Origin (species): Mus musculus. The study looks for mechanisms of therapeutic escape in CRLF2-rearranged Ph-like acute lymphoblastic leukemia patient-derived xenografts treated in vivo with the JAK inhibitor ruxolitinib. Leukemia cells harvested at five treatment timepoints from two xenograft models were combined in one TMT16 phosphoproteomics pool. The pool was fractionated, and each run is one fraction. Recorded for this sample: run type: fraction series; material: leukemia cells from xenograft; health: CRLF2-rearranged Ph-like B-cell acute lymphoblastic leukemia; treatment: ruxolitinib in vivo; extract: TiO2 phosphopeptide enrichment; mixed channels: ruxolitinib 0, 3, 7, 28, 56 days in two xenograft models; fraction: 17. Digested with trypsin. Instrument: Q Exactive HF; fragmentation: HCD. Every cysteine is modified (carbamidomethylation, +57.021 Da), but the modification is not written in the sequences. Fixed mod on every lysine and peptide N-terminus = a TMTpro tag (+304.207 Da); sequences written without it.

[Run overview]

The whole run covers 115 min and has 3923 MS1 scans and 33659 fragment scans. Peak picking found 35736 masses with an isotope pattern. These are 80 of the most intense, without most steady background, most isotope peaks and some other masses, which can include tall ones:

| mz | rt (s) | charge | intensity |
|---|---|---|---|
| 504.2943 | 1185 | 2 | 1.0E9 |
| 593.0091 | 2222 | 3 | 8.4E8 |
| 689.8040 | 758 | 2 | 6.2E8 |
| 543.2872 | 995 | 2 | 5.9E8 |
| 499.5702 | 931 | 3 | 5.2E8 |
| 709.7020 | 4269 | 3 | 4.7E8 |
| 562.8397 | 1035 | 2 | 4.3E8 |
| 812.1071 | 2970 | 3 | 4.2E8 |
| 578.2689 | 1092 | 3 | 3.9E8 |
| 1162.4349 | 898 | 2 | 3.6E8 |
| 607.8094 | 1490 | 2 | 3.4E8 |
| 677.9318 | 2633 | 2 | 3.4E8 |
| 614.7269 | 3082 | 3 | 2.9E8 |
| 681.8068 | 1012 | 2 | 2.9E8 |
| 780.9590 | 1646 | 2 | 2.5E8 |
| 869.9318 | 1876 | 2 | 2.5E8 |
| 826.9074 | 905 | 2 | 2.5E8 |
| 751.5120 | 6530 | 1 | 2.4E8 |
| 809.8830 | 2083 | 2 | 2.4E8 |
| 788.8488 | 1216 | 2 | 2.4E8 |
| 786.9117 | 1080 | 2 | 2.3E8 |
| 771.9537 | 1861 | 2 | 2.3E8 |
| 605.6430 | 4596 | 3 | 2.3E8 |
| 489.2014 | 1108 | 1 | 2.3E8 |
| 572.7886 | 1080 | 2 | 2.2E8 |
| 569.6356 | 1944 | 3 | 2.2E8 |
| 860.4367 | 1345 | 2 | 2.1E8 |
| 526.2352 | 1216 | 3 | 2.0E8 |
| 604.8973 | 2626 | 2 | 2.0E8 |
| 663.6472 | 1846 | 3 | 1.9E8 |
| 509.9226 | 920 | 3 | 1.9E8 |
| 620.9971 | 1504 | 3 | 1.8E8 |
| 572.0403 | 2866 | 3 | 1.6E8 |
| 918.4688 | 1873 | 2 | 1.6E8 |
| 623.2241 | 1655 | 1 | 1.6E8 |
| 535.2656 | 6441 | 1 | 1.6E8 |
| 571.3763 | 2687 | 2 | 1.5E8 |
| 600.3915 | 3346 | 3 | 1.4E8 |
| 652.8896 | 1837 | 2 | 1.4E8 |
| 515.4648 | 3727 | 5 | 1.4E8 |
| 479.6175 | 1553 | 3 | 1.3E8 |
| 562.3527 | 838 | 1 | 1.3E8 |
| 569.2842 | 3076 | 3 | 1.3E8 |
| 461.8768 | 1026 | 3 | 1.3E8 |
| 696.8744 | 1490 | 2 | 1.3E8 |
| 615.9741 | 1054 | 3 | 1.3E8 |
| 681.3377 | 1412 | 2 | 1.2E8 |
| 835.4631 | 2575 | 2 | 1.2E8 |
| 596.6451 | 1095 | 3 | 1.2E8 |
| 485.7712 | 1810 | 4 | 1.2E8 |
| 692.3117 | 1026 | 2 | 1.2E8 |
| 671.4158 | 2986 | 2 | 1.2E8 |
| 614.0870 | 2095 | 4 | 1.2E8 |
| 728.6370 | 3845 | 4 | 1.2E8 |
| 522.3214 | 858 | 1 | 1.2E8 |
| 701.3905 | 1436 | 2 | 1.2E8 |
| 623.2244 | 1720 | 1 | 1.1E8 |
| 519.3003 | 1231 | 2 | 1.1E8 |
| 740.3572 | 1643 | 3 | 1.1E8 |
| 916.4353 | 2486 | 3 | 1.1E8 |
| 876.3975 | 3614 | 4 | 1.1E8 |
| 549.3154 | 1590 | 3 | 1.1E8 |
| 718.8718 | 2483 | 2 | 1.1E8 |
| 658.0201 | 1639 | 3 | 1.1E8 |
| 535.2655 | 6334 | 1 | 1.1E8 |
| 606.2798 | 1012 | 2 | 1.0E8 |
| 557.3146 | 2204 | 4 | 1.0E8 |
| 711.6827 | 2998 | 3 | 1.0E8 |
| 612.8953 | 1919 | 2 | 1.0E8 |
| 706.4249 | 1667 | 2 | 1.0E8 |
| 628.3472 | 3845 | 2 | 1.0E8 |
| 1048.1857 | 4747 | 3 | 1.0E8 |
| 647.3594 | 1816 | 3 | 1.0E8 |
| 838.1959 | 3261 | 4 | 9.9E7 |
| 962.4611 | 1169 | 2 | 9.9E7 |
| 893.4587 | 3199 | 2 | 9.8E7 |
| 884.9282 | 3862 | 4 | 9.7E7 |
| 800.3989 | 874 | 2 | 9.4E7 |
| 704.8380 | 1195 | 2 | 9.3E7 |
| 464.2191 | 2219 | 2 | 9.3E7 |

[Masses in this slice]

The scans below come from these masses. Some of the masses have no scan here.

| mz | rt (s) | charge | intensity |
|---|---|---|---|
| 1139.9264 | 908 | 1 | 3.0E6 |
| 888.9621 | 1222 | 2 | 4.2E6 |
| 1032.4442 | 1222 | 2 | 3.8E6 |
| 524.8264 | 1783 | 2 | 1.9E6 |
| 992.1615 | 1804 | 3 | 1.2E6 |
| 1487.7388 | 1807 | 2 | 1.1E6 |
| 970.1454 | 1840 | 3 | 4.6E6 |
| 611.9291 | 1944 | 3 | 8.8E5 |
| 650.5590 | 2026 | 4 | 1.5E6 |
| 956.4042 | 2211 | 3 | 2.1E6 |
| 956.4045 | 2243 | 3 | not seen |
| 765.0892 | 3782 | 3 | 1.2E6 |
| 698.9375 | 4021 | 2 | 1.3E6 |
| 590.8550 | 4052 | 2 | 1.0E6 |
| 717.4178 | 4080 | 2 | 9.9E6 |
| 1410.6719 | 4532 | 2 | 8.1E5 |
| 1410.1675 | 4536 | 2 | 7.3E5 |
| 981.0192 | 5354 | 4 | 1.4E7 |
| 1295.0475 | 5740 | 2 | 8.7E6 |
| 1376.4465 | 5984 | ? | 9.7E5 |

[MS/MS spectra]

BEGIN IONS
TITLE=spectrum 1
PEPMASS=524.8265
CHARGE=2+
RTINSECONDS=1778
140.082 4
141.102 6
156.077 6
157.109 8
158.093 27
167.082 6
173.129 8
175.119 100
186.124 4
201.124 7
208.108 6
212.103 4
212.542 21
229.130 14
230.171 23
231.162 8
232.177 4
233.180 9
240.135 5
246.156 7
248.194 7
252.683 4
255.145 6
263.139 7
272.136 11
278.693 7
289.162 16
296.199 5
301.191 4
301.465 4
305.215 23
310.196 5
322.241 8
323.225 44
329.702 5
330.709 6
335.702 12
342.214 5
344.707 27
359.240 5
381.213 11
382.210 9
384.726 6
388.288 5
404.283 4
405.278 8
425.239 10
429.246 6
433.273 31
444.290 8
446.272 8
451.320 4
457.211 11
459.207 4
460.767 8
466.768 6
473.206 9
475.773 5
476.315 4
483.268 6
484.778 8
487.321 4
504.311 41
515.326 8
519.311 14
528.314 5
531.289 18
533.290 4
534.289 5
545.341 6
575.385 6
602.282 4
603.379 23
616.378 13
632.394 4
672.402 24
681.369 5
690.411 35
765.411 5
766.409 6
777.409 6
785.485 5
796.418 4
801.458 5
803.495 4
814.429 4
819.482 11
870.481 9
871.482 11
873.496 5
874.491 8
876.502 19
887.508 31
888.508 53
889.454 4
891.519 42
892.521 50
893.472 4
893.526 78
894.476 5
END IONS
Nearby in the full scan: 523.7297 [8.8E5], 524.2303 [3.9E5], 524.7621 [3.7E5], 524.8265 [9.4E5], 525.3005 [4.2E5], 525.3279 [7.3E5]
Peak assignments: y1-H2O 157.109, y1-NH3 158.093, y1 175.119, y2-NH3 229.130, y2 246.156, cleaved tag 305.215, y3-NH3 342.214, y3 359.240, a1 405.278, y4-NH3 429.246, b1 433.273, y4 446.272, a2 476.315, b2 504.311, y5-NH3 528.314, y5 545.341, a3 575.385, b3 603.379, y6 616.378, b4-H2O 672.402, b4 690.411, b5-H2O 785.485, b5 803.495
Likeliest peptide: QAVSLAR
Match probability: 0.98
Lower-ranked matches: none

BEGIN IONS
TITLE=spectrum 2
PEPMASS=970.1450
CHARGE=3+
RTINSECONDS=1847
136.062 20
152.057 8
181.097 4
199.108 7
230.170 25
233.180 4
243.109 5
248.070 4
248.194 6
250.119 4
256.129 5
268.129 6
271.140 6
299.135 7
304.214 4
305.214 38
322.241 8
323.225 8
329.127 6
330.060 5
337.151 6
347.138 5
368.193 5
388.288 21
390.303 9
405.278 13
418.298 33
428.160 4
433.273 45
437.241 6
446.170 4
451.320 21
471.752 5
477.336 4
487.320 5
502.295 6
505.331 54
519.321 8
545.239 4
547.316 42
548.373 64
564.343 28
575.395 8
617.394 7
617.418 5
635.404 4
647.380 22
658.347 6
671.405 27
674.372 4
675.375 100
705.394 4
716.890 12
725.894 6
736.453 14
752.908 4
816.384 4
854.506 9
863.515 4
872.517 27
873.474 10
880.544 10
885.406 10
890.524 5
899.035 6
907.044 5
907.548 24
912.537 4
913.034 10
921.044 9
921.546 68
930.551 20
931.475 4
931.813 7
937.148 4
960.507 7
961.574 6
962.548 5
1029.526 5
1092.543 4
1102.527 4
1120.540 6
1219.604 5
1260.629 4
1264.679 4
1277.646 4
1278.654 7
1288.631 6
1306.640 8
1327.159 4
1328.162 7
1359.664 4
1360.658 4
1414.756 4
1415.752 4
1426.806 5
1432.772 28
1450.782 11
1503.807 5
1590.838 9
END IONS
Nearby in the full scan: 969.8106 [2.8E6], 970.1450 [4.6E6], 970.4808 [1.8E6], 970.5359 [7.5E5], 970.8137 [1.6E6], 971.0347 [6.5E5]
Peak assignments: internal SAP 256.129, cleaved tag 305.214, internal SCV-H2O 329.127, internal SCV 347.138, a1 405.278, b1 433.273, internal PTSC 446.170, y1 451.320, a2 519.321, internal PTSCV 545.239, b2 547.316, y2 548.373, y3-H2O 617.394, y3 635.404, a3 647.380, b3-NH3 658.347, b3 675.375, y11-H3PO4++ 716.890, b5 873.474, parent-H3PO4+++ 937.148, b6 960.507, y6-H3PO4 961.574, a7 1092.543, b7-H2O 1102.527, b7 1120.540, b8 1219.604, y9-H3PO4 1264.679, b9-H2O 1288.631, b9 1306.640, b10-H2O 1359.664, b10-NH3 1360.658, y11-H3PO4 1432.772, y12-H3PO4 1503.807, y13-H3PO4 1590.838
Likeliest peptide: QNQPTSCVSAPASSETS[+79.9663]RSPK selected as M+1
Match probability: 0.40
Lower-ranked matches: QNQPTSCVSAPASSETSRS[+79.9663]PK selected as M+1 (0.30); QNQPTSCVSAPASSET[+79.9663]SRSPK selected as M+1 (0.20)
The site of the modification is ambiguous.

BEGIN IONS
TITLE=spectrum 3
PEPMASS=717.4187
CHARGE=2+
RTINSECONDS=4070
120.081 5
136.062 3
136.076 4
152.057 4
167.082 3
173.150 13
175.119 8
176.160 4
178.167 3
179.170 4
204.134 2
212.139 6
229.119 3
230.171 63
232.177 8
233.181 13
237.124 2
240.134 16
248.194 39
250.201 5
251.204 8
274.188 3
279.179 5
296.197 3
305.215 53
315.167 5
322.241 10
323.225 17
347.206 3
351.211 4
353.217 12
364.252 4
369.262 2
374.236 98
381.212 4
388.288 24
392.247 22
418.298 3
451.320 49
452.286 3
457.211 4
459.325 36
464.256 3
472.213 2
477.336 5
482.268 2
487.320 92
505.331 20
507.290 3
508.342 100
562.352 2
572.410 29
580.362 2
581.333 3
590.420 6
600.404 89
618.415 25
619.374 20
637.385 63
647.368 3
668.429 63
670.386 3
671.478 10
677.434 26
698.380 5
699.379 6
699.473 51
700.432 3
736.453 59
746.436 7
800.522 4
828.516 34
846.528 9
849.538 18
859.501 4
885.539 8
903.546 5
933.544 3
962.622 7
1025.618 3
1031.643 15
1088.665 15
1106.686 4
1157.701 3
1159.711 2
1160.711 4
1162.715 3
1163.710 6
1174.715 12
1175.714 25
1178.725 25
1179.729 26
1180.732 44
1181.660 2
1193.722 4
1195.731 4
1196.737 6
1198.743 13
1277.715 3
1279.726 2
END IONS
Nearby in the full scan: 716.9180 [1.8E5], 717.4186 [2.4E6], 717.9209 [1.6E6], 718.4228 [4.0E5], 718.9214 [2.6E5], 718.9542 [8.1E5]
Peak assignments: internal VE 229.119, cleaved tag 305.215, y1 451.320, b1 472.213, b2-H3PO4 487.320, y2 508.342, b3-H3PO4 600.404, y3-H2O 619.374, y3 637.385, parent-H3PO4++ 668.429, a3 670.386, b3 698.380, b4-H3PO4 699.473, y4 736.453, b5-H3PO4 828.516, y5 849.538, b6-H3PO4 885.539, y6 962.622
Likeliest peptide: S[+79.9663]LIVEGK
Match probability: 0.50
Lower-ranked matches: S[+79.9663]ILVEGK (0.50)
These differ only by I and L, which have the same mass.

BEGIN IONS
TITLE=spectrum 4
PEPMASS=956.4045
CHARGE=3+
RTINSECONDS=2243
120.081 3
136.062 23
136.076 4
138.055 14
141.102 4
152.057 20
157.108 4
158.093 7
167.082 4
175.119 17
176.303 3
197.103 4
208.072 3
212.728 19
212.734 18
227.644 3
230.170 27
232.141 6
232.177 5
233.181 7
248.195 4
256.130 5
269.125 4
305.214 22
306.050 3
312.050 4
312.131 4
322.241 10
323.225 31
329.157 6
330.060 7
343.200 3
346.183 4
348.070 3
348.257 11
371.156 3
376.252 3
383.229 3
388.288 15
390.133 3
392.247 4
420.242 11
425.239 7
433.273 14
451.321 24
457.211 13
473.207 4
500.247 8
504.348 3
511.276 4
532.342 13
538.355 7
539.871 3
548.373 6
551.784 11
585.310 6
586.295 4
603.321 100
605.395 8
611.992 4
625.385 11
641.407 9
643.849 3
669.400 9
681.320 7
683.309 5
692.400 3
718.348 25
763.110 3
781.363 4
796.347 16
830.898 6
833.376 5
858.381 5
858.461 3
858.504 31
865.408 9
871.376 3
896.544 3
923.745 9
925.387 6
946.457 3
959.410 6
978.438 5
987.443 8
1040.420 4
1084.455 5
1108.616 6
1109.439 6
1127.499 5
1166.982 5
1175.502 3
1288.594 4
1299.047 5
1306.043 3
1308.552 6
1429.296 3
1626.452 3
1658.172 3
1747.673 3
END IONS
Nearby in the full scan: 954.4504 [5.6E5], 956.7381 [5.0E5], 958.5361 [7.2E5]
Peak assignments: y1-H2O 157.108, y1-NH3 158.093, y1 175.119, y2 232.141, cleaved tag 305.214, y3-NH3 329.157, y3 346.183, a1 392.247, b1 420.242, internal DRID 500.247, y10++ 551.784, y6-H2O 585.310, y6-NH3 586.295, y6 603.321, b3 681.320, y7 718.348, y15++ 781.363, b4 796.347, y16++ 830.898, y8 833.376, y17-H3PO4++ 865.408, parent-H3PO4+++ 923.745, b5 925.387, y9 946.457, y19-H3PO4++ 987.443, b6 1040.420, b7-H3PO4 1109.439, y22-H3PO4++ 1175.502
Likeliest peptide: DTCDEDS[+79.9663]VAGESDRIDDGTVNGR
Match probability: 0.99
Lower-ranked matches: none

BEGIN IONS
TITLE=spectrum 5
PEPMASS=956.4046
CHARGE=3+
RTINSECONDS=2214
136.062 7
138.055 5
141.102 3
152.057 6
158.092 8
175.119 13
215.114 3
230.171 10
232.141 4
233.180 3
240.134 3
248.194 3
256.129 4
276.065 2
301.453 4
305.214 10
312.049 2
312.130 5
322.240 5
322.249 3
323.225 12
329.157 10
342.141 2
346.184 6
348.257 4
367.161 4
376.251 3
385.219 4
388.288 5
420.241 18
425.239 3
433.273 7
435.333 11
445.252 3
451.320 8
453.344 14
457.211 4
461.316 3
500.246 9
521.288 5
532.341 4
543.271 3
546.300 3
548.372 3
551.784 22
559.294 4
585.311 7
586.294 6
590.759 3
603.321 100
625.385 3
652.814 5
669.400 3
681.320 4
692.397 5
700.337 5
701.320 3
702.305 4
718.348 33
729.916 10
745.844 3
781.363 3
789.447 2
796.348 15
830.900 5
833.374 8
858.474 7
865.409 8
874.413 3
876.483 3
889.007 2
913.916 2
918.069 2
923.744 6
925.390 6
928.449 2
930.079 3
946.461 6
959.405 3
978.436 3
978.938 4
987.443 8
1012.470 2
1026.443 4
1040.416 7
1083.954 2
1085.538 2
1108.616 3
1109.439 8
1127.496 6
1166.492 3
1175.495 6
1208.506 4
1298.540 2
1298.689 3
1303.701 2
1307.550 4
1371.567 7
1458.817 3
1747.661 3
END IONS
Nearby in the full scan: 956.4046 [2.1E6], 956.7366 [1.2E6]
Same precursor as scan 4 and at about the same time. Shared peaks include scan 4's y3, y6, y7, y8, y9, y10++, y15++ and y16++.
Peak assignments: y1-NH3 158.092, y1 175.119, y2-NH3 215.114, y2 232.141, internal CD 276.065, cleaved tag 305.214, y3-NH3 329.157, y3 346.184, internal DRI 385.219, b1 420.241, y4 445.252, internal DRID 500.246, b2 521.288, y10-NH3++ 543.271, y5 546.300, y10++ 551.784, y6-H2O 585.311, y6-NH3 586.294, y6 603.321, y12++ 652.814, b3 681.320, y7-H2O 700.337, y7-NH3 701.320, y7 718.348, y14++ 745.844, y15++ 781.363, b4 796.348, y16++ 830.900, y8 833.374, y17-H3PO4++ 865.409, parent-H3PO4+++ 923.744, b5 925.390, y9-H2O 928.449, y9 946.461, y19-H3PO4++ 987.443, b16-H3PO4++ 1026.443, b6 1040.416, b17-H3PO4++ 1083.954, y10-NH3 1085.538, b7-H3PO4 1109.439, y22-H3PO4++ 1175.495, b8-H3PO4 1208.506
Likeliest peptide: DTCDEDS[+79.9663]VAGESDRIDDGTVNGR
Match probability: 0.99
Lower-ranked matches: none

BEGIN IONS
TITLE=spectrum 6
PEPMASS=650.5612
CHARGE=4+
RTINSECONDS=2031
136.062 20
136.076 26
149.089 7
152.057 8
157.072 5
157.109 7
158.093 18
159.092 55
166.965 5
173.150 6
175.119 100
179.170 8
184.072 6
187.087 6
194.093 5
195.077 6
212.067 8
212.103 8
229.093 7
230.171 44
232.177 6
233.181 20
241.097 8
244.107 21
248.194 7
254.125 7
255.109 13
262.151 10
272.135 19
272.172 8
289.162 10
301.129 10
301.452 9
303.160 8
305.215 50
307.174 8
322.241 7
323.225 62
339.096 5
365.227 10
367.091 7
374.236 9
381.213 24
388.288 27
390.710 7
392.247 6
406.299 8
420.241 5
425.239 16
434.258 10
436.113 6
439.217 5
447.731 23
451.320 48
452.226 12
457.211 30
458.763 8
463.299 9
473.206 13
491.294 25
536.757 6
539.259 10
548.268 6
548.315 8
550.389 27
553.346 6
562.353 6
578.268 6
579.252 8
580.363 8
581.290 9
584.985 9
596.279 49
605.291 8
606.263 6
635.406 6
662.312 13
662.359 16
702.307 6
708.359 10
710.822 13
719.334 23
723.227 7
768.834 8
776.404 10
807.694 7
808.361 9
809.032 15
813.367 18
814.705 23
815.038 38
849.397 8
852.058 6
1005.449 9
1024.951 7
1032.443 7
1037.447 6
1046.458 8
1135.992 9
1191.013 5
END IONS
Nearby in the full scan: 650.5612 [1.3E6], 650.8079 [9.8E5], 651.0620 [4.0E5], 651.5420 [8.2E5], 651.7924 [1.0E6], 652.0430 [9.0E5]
Peak assignments: imm(Y) 136.076, y1-H2O 157.109, y1-NH3 158.093, imm(W) 159.092, y1 175.119, y2-NH3 272.135, y2 289.162, cleaved tag 305.215, y3 452.226, a1 463.299, b1 491.294, b2 548.315, b7++ 581.290, y5-NH3 606.263, b3 662.359, b4 776.404, b18+++ 808.361
Likeliest peptide: WGNNNRDNNNSNNRGNYNR selected as M+2
Match probability: 0.85
Lower-ranked matches: none

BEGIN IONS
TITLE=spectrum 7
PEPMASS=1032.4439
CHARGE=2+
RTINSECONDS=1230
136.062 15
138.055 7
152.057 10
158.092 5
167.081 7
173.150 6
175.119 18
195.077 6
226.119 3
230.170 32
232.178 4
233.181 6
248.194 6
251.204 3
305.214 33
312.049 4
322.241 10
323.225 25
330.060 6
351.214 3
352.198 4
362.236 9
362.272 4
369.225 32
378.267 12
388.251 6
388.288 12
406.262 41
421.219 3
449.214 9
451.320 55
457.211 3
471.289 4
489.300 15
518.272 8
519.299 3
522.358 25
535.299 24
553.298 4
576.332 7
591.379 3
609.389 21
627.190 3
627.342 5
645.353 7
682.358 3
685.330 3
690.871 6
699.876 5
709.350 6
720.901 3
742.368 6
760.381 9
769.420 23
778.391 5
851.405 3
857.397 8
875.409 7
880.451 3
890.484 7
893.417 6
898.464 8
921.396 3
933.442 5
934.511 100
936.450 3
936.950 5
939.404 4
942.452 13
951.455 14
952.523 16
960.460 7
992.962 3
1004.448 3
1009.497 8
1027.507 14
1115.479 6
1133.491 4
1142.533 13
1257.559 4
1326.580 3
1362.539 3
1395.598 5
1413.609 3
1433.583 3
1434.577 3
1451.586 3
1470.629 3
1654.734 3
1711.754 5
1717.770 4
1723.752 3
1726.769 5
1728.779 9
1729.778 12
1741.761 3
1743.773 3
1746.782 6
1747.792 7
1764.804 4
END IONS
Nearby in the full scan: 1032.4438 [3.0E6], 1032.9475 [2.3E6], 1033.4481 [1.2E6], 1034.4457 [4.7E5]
Peak assignments: cleaved tag 305.214, a1 378.267, b1 406.262, y1 451.320, b2-CH4SO 489.300, y2 522.358, b2 553.298, b3-CH4SO 576.332, y3-H2O 591.379, y3 609.389, b4-H3PO4 709.350, y4 769.420, y5-H2O 880.451, y5 898.464, b6-H3PO4 939.404, y6-H2O 1009.497, y6 1027.507, y7 1142.533, y8 1257.559, y9-H3PO4 1326.580, y10-H3PO4 1413.609
Likeliest peptide: TM[+15.9949]SS[+79.9663]DDEECSAK
Match probability: 0.75
Lower-ranked matches: TM[+15.9949]S[+79.9663]SDDEECSAK (0.25)
The site of the modification is ambiguous.

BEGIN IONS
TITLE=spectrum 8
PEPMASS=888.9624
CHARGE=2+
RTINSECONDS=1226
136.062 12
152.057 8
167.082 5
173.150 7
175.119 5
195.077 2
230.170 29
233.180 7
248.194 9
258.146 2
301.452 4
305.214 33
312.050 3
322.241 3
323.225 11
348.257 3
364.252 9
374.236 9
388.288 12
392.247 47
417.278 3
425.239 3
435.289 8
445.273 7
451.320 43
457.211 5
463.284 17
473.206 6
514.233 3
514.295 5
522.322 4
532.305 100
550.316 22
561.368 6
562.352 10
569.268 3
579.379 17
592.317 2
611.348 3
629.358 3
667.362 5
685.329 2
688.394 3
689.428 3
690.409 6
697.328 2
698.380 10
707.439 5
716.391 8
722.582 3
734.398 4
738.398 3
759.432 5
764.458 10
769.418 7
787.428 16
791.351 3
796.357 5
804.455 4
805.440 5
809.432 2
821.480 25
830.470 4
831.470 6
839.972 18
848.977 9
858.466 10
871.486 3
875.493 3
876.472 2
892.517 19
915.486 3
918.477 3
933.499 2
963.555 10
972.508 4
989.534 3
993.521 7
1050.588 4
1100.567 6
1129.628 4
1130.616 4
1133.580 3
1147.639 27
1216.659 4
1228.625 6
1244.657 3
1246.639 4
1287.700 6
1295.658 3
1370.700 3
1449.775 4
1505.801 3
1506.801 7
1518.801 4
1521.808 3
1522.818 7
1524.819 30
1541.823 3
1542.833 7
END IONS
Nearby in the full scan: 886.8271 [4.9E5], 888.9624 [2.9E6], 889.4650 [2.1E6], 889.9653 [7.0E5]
Peak assignments: cleaved tag 305.214, a1 364.252, b1 392.247, a2 435.289, b2-H2O 445.273, y1 451.320, b2 463.284, b3-H3PO4 532.305, y2-H2O 561.368, y2-NH3 562.352, y2 579.379, b4-H3PO4 629.358, y3-H2O 689.428, y3-NH3 690.409, y3 707.439, b5-H3PO4 716.391, y4 764.458, b6-H3PO4 787.428, b5-H2O 796.357, y5-NH3 804.455, y5 821.480, parent-H3PO4++ 839.972, b7-H3PO4 858.466, y6-NH3 875.493, y6 892.517, b8-H3PO4 915.486, y7 963.555, b9-H3PO4 972.508, y8 1050.588, b10-H3PO4 1100.567, y9-H2O 1129.628, y9-NH3 1130.616, y9 1147.639, y10-H3PO4 1216.659, b11-H3PO4 1228.625, y11-H3PO4 1287.700
Likeliest peptide: SAS[+79.9663]PSAAGGQQK
Match probability: 0.99
Lower-ranked matches: none

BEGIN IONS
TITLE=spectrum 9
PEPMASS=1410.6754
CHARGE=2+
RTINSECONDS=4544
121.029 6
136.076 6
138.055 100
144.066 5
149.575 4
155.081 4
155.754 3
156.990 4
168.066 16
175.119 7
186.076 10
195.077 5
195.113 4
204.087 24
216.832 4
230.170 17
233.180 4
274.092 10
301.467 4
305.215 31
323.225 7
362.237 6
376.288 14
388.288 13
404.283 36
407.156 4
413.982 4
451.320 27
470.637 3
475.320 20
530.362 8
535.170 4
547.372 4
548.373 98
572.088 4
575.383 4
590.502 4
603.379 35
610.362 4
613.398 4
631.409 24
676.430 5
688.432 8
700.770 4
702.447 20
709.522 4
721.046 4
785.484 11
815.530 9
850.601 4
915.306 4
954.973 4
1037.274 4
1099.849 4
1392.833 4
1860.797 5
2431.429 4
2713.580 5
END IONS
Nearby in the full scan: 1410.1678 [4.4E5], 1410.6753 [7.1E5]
Peak assignments: internal PG 155.081, cleaved tag 305.215, a1 376.288, b1 404.283, y1 451.320, b2 475.320, y2-H2O 530.362, y2 548.373, a3 575.383, b3 603.379, y3-H3PO4 631.409, y4-H3PO4 688.432, b4 702.447, y5-H3PO4 785.484, b5 815.530
Likeliest peptide: VAQVLSCEGEDEDEAPGT[+79.9663]PK selected as M+1
Match probability: 0.90
Lower-ranked matches: none

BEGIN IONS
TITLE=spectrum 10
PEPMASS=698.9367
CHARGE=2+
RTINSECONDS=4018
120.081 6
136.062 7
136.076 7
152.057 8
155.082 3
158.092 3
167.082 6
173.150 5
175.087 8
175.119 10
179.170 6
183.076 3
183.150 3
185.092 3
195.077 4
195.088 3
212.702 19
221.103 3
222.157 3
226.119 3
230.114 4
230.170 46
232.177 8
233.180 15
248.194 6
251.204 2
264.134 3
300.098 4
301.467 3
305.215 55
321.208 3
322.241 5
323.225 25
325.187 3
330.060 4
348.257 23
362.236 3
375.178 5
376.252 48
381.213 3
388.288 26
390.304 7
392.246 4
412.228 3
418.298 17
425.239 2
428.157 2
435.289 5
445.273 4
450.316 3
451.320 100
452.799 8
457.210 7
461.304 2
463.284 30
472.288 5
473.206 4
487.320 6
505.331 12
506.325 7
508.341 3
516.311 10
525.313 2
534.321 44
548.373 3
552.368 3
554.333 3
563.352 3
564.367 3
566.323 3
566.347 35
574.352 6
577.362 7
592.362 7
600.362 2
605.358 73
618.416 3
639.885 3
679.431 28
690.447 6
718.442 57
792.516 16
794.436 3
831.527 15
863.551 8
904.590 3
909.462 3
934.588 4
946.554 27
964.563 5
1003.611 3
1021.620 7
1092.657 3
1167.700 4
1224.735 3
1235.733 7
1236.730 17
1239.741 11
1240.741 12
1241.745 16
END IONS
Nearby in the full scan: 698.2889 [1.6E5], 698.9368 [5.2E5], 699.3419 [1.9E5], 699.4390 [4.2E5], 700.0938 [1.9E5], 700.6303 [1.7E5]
Peak assignments: internal SAA 230.114, cleaved tag 305.215, a1 348.257, b1 376.252, a2 435.289, b2-H2O 445.273, y1 451.320, b2 463.284, a3 506.325, b3-H2O 516.311, b3 534.321, y2 566.347, a4 577.362, b4 605.358, y3 679.431, a5 690.447, b5 718.442, y4 792.516, b6 831.527, y5 863.551, y6 934.588, b7 946.554, y7-H2O 1003.611, y7 1021.620
Likeliest peptide: ASAALLDK
Match probability: 0.99
Lower-ranked matches: none

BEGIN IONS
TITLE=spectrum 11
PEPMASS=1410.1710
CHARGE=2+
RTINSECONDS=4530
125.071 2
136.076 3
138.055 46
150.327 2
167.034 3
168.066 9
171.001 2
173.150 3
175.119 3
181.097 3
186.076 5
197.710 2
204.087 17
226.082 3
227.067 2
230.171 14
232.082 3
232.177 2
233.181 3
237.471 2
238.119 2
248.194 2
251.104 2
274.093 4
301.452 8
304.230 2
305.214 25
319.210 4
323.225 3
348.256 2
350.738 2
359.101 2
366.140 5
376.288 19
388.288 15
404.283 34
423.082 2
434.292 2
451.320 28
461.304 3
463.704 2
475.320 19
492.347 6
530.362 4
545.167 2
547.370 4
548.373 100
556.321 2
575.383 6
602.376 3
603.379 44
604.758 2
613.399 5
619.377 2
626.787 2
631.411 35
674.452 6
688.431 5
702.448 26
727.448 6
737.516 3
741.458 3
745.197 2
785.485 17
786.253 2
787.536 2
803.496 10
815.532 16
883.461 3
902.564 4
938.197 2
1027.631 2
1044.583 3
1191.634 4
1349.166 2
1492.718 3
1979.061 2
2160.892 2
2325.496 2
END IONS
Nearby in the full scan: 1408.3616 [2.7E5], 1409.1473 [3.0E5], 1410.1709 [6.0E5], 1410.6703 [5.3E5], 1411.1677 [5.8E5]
Peak assignments: cleaved tag 305.214, a1 376.288, b1 404.283, y1-NH3 434.292, y1 451.320, b2 475.320, y2-H2O 530.362, y2 548.373, a3 575.383, b3 603.379, y3-H3PO4 631.411, a4 674.452, y4-H3PO4 688.431, b4 702.448, y5-H3PO4 785.485, a5 787.536, b5 815.532, y5 883.461, b6 902.564, b7-H2O 1044.583, b8 1191.634, b11 1492.718
Likeliest peptide: VAQVLSCEGEDEDEAPGT[+79.9663]PK
Match probability: 0.99
Lower-ranked matches: none

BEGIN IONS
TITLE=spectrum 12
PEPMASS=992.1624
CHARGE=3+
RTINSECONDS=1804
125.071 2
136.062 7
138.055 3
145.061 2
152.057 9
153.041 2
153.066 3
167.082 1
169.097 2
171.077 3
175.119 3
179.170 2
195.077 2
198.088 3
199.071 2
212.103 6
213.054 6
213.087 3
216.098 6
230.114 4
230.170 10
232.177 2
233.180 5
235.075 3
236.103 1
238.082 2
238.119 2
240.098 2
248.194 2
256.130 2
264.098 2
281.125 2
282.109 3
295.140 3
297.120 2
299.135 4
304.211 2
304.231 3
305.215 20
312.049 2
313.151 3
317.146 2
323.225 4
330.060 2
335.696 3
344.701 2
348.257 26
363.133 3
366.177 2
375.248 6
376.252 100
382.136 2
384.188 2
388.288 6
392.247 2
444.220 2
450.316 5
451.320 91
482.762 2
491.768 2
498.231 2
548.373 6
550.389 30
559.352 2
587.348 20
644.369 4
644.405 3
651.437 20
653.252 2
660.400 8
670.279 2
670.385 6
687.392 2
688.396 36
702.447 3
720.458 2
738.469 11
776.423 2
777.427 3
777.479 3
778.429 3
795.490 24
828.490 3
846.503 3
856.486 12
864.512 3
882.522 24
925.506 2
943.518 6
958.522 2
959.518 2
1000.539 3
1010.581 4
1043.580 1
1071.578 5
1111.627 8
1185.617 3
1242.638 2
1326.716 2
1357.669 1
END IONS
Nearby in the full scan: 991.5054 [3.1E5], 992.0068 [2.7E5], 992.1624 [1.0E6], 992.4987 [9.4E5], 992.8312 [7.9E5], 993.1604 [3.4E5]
Peak assignments: internal SG 145.061, internal PA 169.097, internal NT-H2O 198.088, internal PN 212.103, internal NT 216.098, internal QT 230.114, internal SM[+15.9949] 235.075, internal PAS-H2O 238.119, internal PAS 256.130, internal PNT-H2O 295.140, internal SQT-H2O 299.135, cleaved tag 305.215, internal PNT 313.151, internal SQT 317.146, a1 348.257, internal M[+15.9949]SQ 363.133, b1 376.252, internal NTPA 384.188, y1 451.320, internal PASGAN 498.231, y2 550.389, a3 559.352, b3 587.348, y3 651.437, a4 660.400, b4-H2O 670.385, b4 688.396, y4-H2O 720.458, y4 738.469, y5-H2O 777.479, y5 795.490, a6 828.490, b6 856.486, y6-H2O 864.512, y6 882.522, b7-H2O 925.506, b7 943.518, b8 1000.539, y7 1010.581, a9 1043.580, b9 1071.578, y8 1111.627, b10 1185.617, b11 1242.638, y10 1326.716, b12 1357.669
Likeliest peptide: APNTPASGANGDGSM[+15.9949]SQTQSGSTVK
Match probability: 0.99
Lower-ranked matches: none

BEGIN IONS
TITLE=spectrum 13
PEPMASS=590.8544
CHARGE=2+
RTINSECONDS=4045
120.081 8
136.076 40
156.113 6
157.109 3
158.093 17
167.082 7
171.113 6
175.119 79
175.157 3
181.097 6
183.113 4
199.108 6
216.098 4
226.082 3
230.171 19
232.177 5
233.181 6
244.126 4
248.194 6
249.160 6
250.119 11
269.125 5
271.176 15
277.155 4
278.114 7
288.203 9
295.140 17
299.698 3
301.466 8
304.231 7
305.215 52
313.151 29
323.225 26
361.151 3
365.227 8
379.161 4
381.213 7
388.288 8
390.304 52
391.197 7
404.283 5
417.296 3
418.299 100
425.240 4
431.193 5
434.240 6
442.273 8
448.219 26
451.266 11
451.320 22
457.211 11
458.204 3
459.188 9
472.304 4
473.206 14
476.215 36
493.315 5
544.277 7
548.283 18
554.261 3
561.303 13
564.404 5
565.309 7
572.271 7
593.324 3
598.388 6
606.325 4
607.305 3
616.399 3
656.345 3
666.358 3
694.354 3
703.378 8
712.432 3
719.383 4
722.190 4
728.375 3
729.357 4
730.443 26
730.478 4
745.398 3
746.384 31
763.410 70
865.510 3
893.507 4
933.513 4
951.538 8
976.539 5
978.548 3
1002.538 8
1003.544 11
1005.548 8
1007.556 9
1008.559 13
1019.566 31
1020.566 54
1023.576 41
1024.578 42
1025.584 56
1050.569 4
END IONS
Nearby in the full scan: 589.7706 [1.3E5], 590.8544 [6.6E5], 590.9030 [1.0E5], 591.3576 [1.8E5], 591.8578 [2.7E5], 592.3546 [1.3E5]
Peak assignments: imm(Y) 136.076, y1-H2O 157.109, y1-NH3 158.093, y1 175.119, y2-NH3 271.176, y2 288.203, internal PTN-H2O 295.140, cleaved tag 305.215, internal PTN 313.151, internal TNY-H2O 361.151, internal TNY 379.161, a1 390.304, internal NYL 391.197, b1 418.299, y3-NH3 434.240, y3 451.266, internal PTNY 476.215, y4-NH3 548.283, y4 565.309, b3-H2O 598.388, b3 616.399, y5 666.358, b4-H2O 712.432, b4 730.443, y6-H2O 745.398, y6-NH3 746.384, y6 763.410, a5 865.510, b5 893.507
Likeliest peptide: IPTNYLR
Match probability: 0.99
Lower-ranked matches: none

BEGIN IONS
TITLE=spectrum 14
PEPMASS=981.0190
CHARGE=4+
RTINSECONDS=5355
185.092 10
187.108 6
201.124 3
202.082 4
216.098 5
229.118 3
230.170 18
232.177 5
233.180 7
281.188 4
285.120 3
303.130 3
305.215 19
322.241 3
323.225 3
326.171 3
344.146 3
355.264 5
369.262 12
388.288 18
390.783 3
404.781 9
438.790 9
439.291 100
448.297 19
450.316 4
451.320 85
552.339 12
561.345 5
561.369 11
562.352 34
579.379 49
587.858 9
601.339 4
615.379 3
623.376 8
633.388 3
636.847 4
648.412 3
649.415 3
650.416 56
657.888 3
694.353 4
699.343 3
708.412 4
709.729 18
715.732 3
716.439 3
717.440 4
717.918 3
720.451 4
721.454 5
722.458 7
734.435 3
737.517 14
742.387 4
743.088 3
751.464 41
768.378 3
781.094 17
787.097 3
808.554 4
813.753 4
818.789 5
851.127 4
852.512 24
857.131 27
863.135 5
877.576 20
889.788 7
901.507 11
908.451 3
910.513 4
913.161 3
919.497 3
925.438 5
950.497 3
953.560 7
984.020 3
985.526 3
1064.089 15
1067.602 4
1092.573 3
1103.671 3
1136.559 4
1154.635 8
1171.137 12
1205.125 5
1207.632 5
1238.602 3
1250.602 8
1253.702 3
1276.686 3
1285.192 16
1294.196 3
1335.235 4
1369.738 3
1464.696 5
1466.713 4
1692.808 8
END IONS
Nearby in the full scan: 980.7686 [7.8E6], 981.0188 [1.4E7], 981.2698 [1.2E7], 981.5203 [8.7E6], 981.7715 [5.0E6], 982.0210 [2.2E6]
Peak assignments: cleaved tag 305.215, y1 451.320, y2-H2O 561.369, y2-NH3 562.352, y2 579.379, y3-NH3 633.388, y3 650.416, y4-NH3 734.435, y4 751.464, b7-H2O 1067.602
Likeliest peptide: GAQLWPQGS[+79.9663]AAEGVPRDRNFLFVGVMTAQK selected as M+2
Match probability: 0.25
Lower-ranked matches: none

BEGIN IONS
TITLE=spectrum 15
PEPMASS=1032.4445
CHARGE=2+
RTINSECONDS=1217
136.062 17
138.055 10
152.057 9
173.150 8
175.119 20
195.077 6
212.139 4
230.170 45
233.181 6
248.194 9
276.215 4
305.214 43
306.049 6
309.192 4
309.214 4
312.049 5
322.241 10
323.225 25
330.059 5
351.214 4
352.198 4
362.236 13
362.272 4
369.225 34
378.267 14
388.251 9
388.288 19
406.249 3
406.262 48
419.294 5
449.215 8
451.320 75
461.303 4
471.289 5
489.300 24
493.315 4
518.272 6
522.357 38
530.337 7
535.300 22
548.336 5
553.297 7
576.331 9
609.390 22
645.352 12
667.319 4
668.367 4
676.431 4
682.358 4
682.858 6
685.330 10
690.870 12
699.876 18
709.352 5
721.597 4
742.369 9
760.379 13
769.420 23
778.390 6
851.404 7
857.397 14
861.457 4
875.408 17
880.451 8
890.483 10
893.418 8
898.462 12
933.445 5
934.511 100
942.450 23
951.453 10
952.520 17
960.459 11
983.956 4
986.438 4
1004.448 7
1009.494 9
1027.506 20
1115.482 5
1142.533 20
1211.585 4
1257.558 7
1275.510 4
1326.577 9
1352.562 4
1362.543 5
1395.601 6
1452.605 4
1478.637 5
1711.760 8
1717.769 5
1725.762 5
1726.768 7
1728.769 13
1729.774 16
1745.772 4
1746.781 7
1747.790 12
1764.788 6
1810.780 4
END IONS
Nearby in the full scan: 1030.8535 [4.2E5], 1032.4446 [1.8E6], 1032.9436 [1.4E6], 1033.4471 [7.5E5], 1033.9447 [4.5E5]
Peak assignments: cleaved tag 305.214, a1 378.267, b1 406.262, y1 451.320, b2-CH4SO 489.300, y2 522.357, b2 553.297, b3-CH4SO 576.331, y3 609.390, b4-H3PO4 709.352, y4 769.420, y5-H2O 880.451, y5 898.462, y6-H2O 1009.494, y6 1027.506, y7 1142.533, y8 1257.558, y9-H3PO4 1326.577
Likeliest peptide: TM[+15.9949]SS[+79.9663]DDEECSAK
Match probability: 0.80
Lower-ranked matches: TM[+15.9949]S[+79.9663]SDDEECSAK (0.15)
The site of the modification is ambiguous.

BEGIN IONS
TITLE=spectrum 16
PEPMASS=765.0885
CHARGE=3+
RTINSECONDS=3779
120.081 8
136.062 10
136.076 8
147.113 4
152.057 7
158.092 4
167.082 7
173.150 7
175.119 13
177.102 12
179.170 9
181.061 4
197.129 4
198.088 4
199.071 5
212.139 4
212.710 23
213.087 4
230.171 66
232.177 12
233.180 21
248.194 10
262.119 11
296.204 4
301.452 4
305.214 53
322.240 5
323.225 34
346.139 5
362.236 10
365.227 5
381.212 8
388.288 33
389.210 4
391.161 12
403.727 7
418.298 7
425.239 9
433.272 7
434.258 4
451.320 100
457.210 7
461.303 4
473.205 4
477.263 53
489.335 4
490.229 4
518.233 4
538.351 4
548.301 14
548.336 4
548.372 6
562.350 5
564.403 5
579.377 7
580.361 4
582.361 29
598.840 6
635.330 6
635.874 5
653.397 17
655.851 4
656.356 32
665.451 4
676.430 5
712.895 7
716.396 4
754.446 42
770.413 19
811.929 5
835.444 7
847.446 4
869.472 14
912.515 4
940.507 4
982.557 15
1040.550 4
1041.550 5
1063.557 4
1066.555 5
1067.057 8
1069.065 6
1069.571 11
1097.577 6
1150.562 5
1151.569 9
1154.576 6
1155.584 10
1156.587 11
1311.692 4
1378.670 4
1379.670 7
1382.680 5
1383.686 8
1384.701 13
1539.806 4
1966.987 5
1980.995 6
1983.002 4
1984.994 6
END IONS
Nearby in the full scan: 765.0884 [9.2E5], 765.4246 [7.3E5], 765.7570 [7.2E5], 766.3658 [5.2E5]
Peak assignments: cleaved tag 305.214, b1 362.236, y1 451.320, b2 477.263, b3 548.301, y2 582.361, b6++ 598.840, b4 635.330, y3 653.397, b7++ 656.356, b8++ 712.895, y4 754.446, b9++ 770.413, b10-H2O++ 811.929, b11-H2O++ 847.446, y5 869.472, y6 982.557, y7 1097.577, b9 1539.806
Likeliest peptide: GDASKEDIDTAMK
Match probability: 0.99
Lower-ranked matches: none

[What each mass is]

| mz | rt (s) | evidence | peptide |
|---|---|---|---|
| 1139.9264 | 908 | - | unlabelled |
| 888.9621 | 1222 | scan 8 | SAS[+79.9663]PSAAGGQQK |
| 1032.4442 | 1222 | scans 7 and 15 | TM[+15.9949]SS[+79.9663]DDEECSAK (site uncertain) |
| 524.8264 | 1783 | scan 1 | QAVSLAR |
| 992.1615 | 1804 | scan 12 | APNTPASGANGDGSM[+15.9949]SQTQSGSTVK |
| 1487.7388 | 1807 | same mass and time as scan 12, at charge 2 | APNTPASGANGDGSM[+15.9949]SQTQSGSTVK |
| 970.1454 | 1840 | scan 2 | QNQPTSCVSAPASSETS[+79.9663]RSPK selected as M+1 (site uncertain) |
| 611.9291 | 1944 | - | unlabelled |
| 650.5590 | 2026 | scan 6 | WGNNNRDNNNSNNRGNYNR selected as M+2 |
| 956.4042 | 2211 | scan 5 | DTCDEDS[+79.9663]VAGESDRIDDGTVNGR |
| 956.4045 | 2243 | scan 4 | DTCDEDS[+79.9663]VAGESDRIDDGTVNGR |
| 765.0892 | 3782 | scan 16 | GDASKEDIDTAMK |
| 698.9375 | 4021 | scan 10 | ASAALLDK |
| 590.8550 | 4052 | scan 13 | IPTNYLR |
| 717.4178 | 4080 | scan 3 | S[+79.9663]LIVEGK (I or L uncertain) |
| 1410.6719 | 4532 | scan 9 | VAQVLSCEGEDEDEAPGT[+79.9663]PK selected as M+1 |
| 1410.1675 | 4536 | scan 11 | VAQVLSCEGEDEDEAPGT[+79.9663]PK |
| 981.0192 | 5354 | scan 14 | GAQLWPQGS[+79.9663]AAEGVPRDRNFLFVGVMTAQK selected as M+2 (only a guess) |
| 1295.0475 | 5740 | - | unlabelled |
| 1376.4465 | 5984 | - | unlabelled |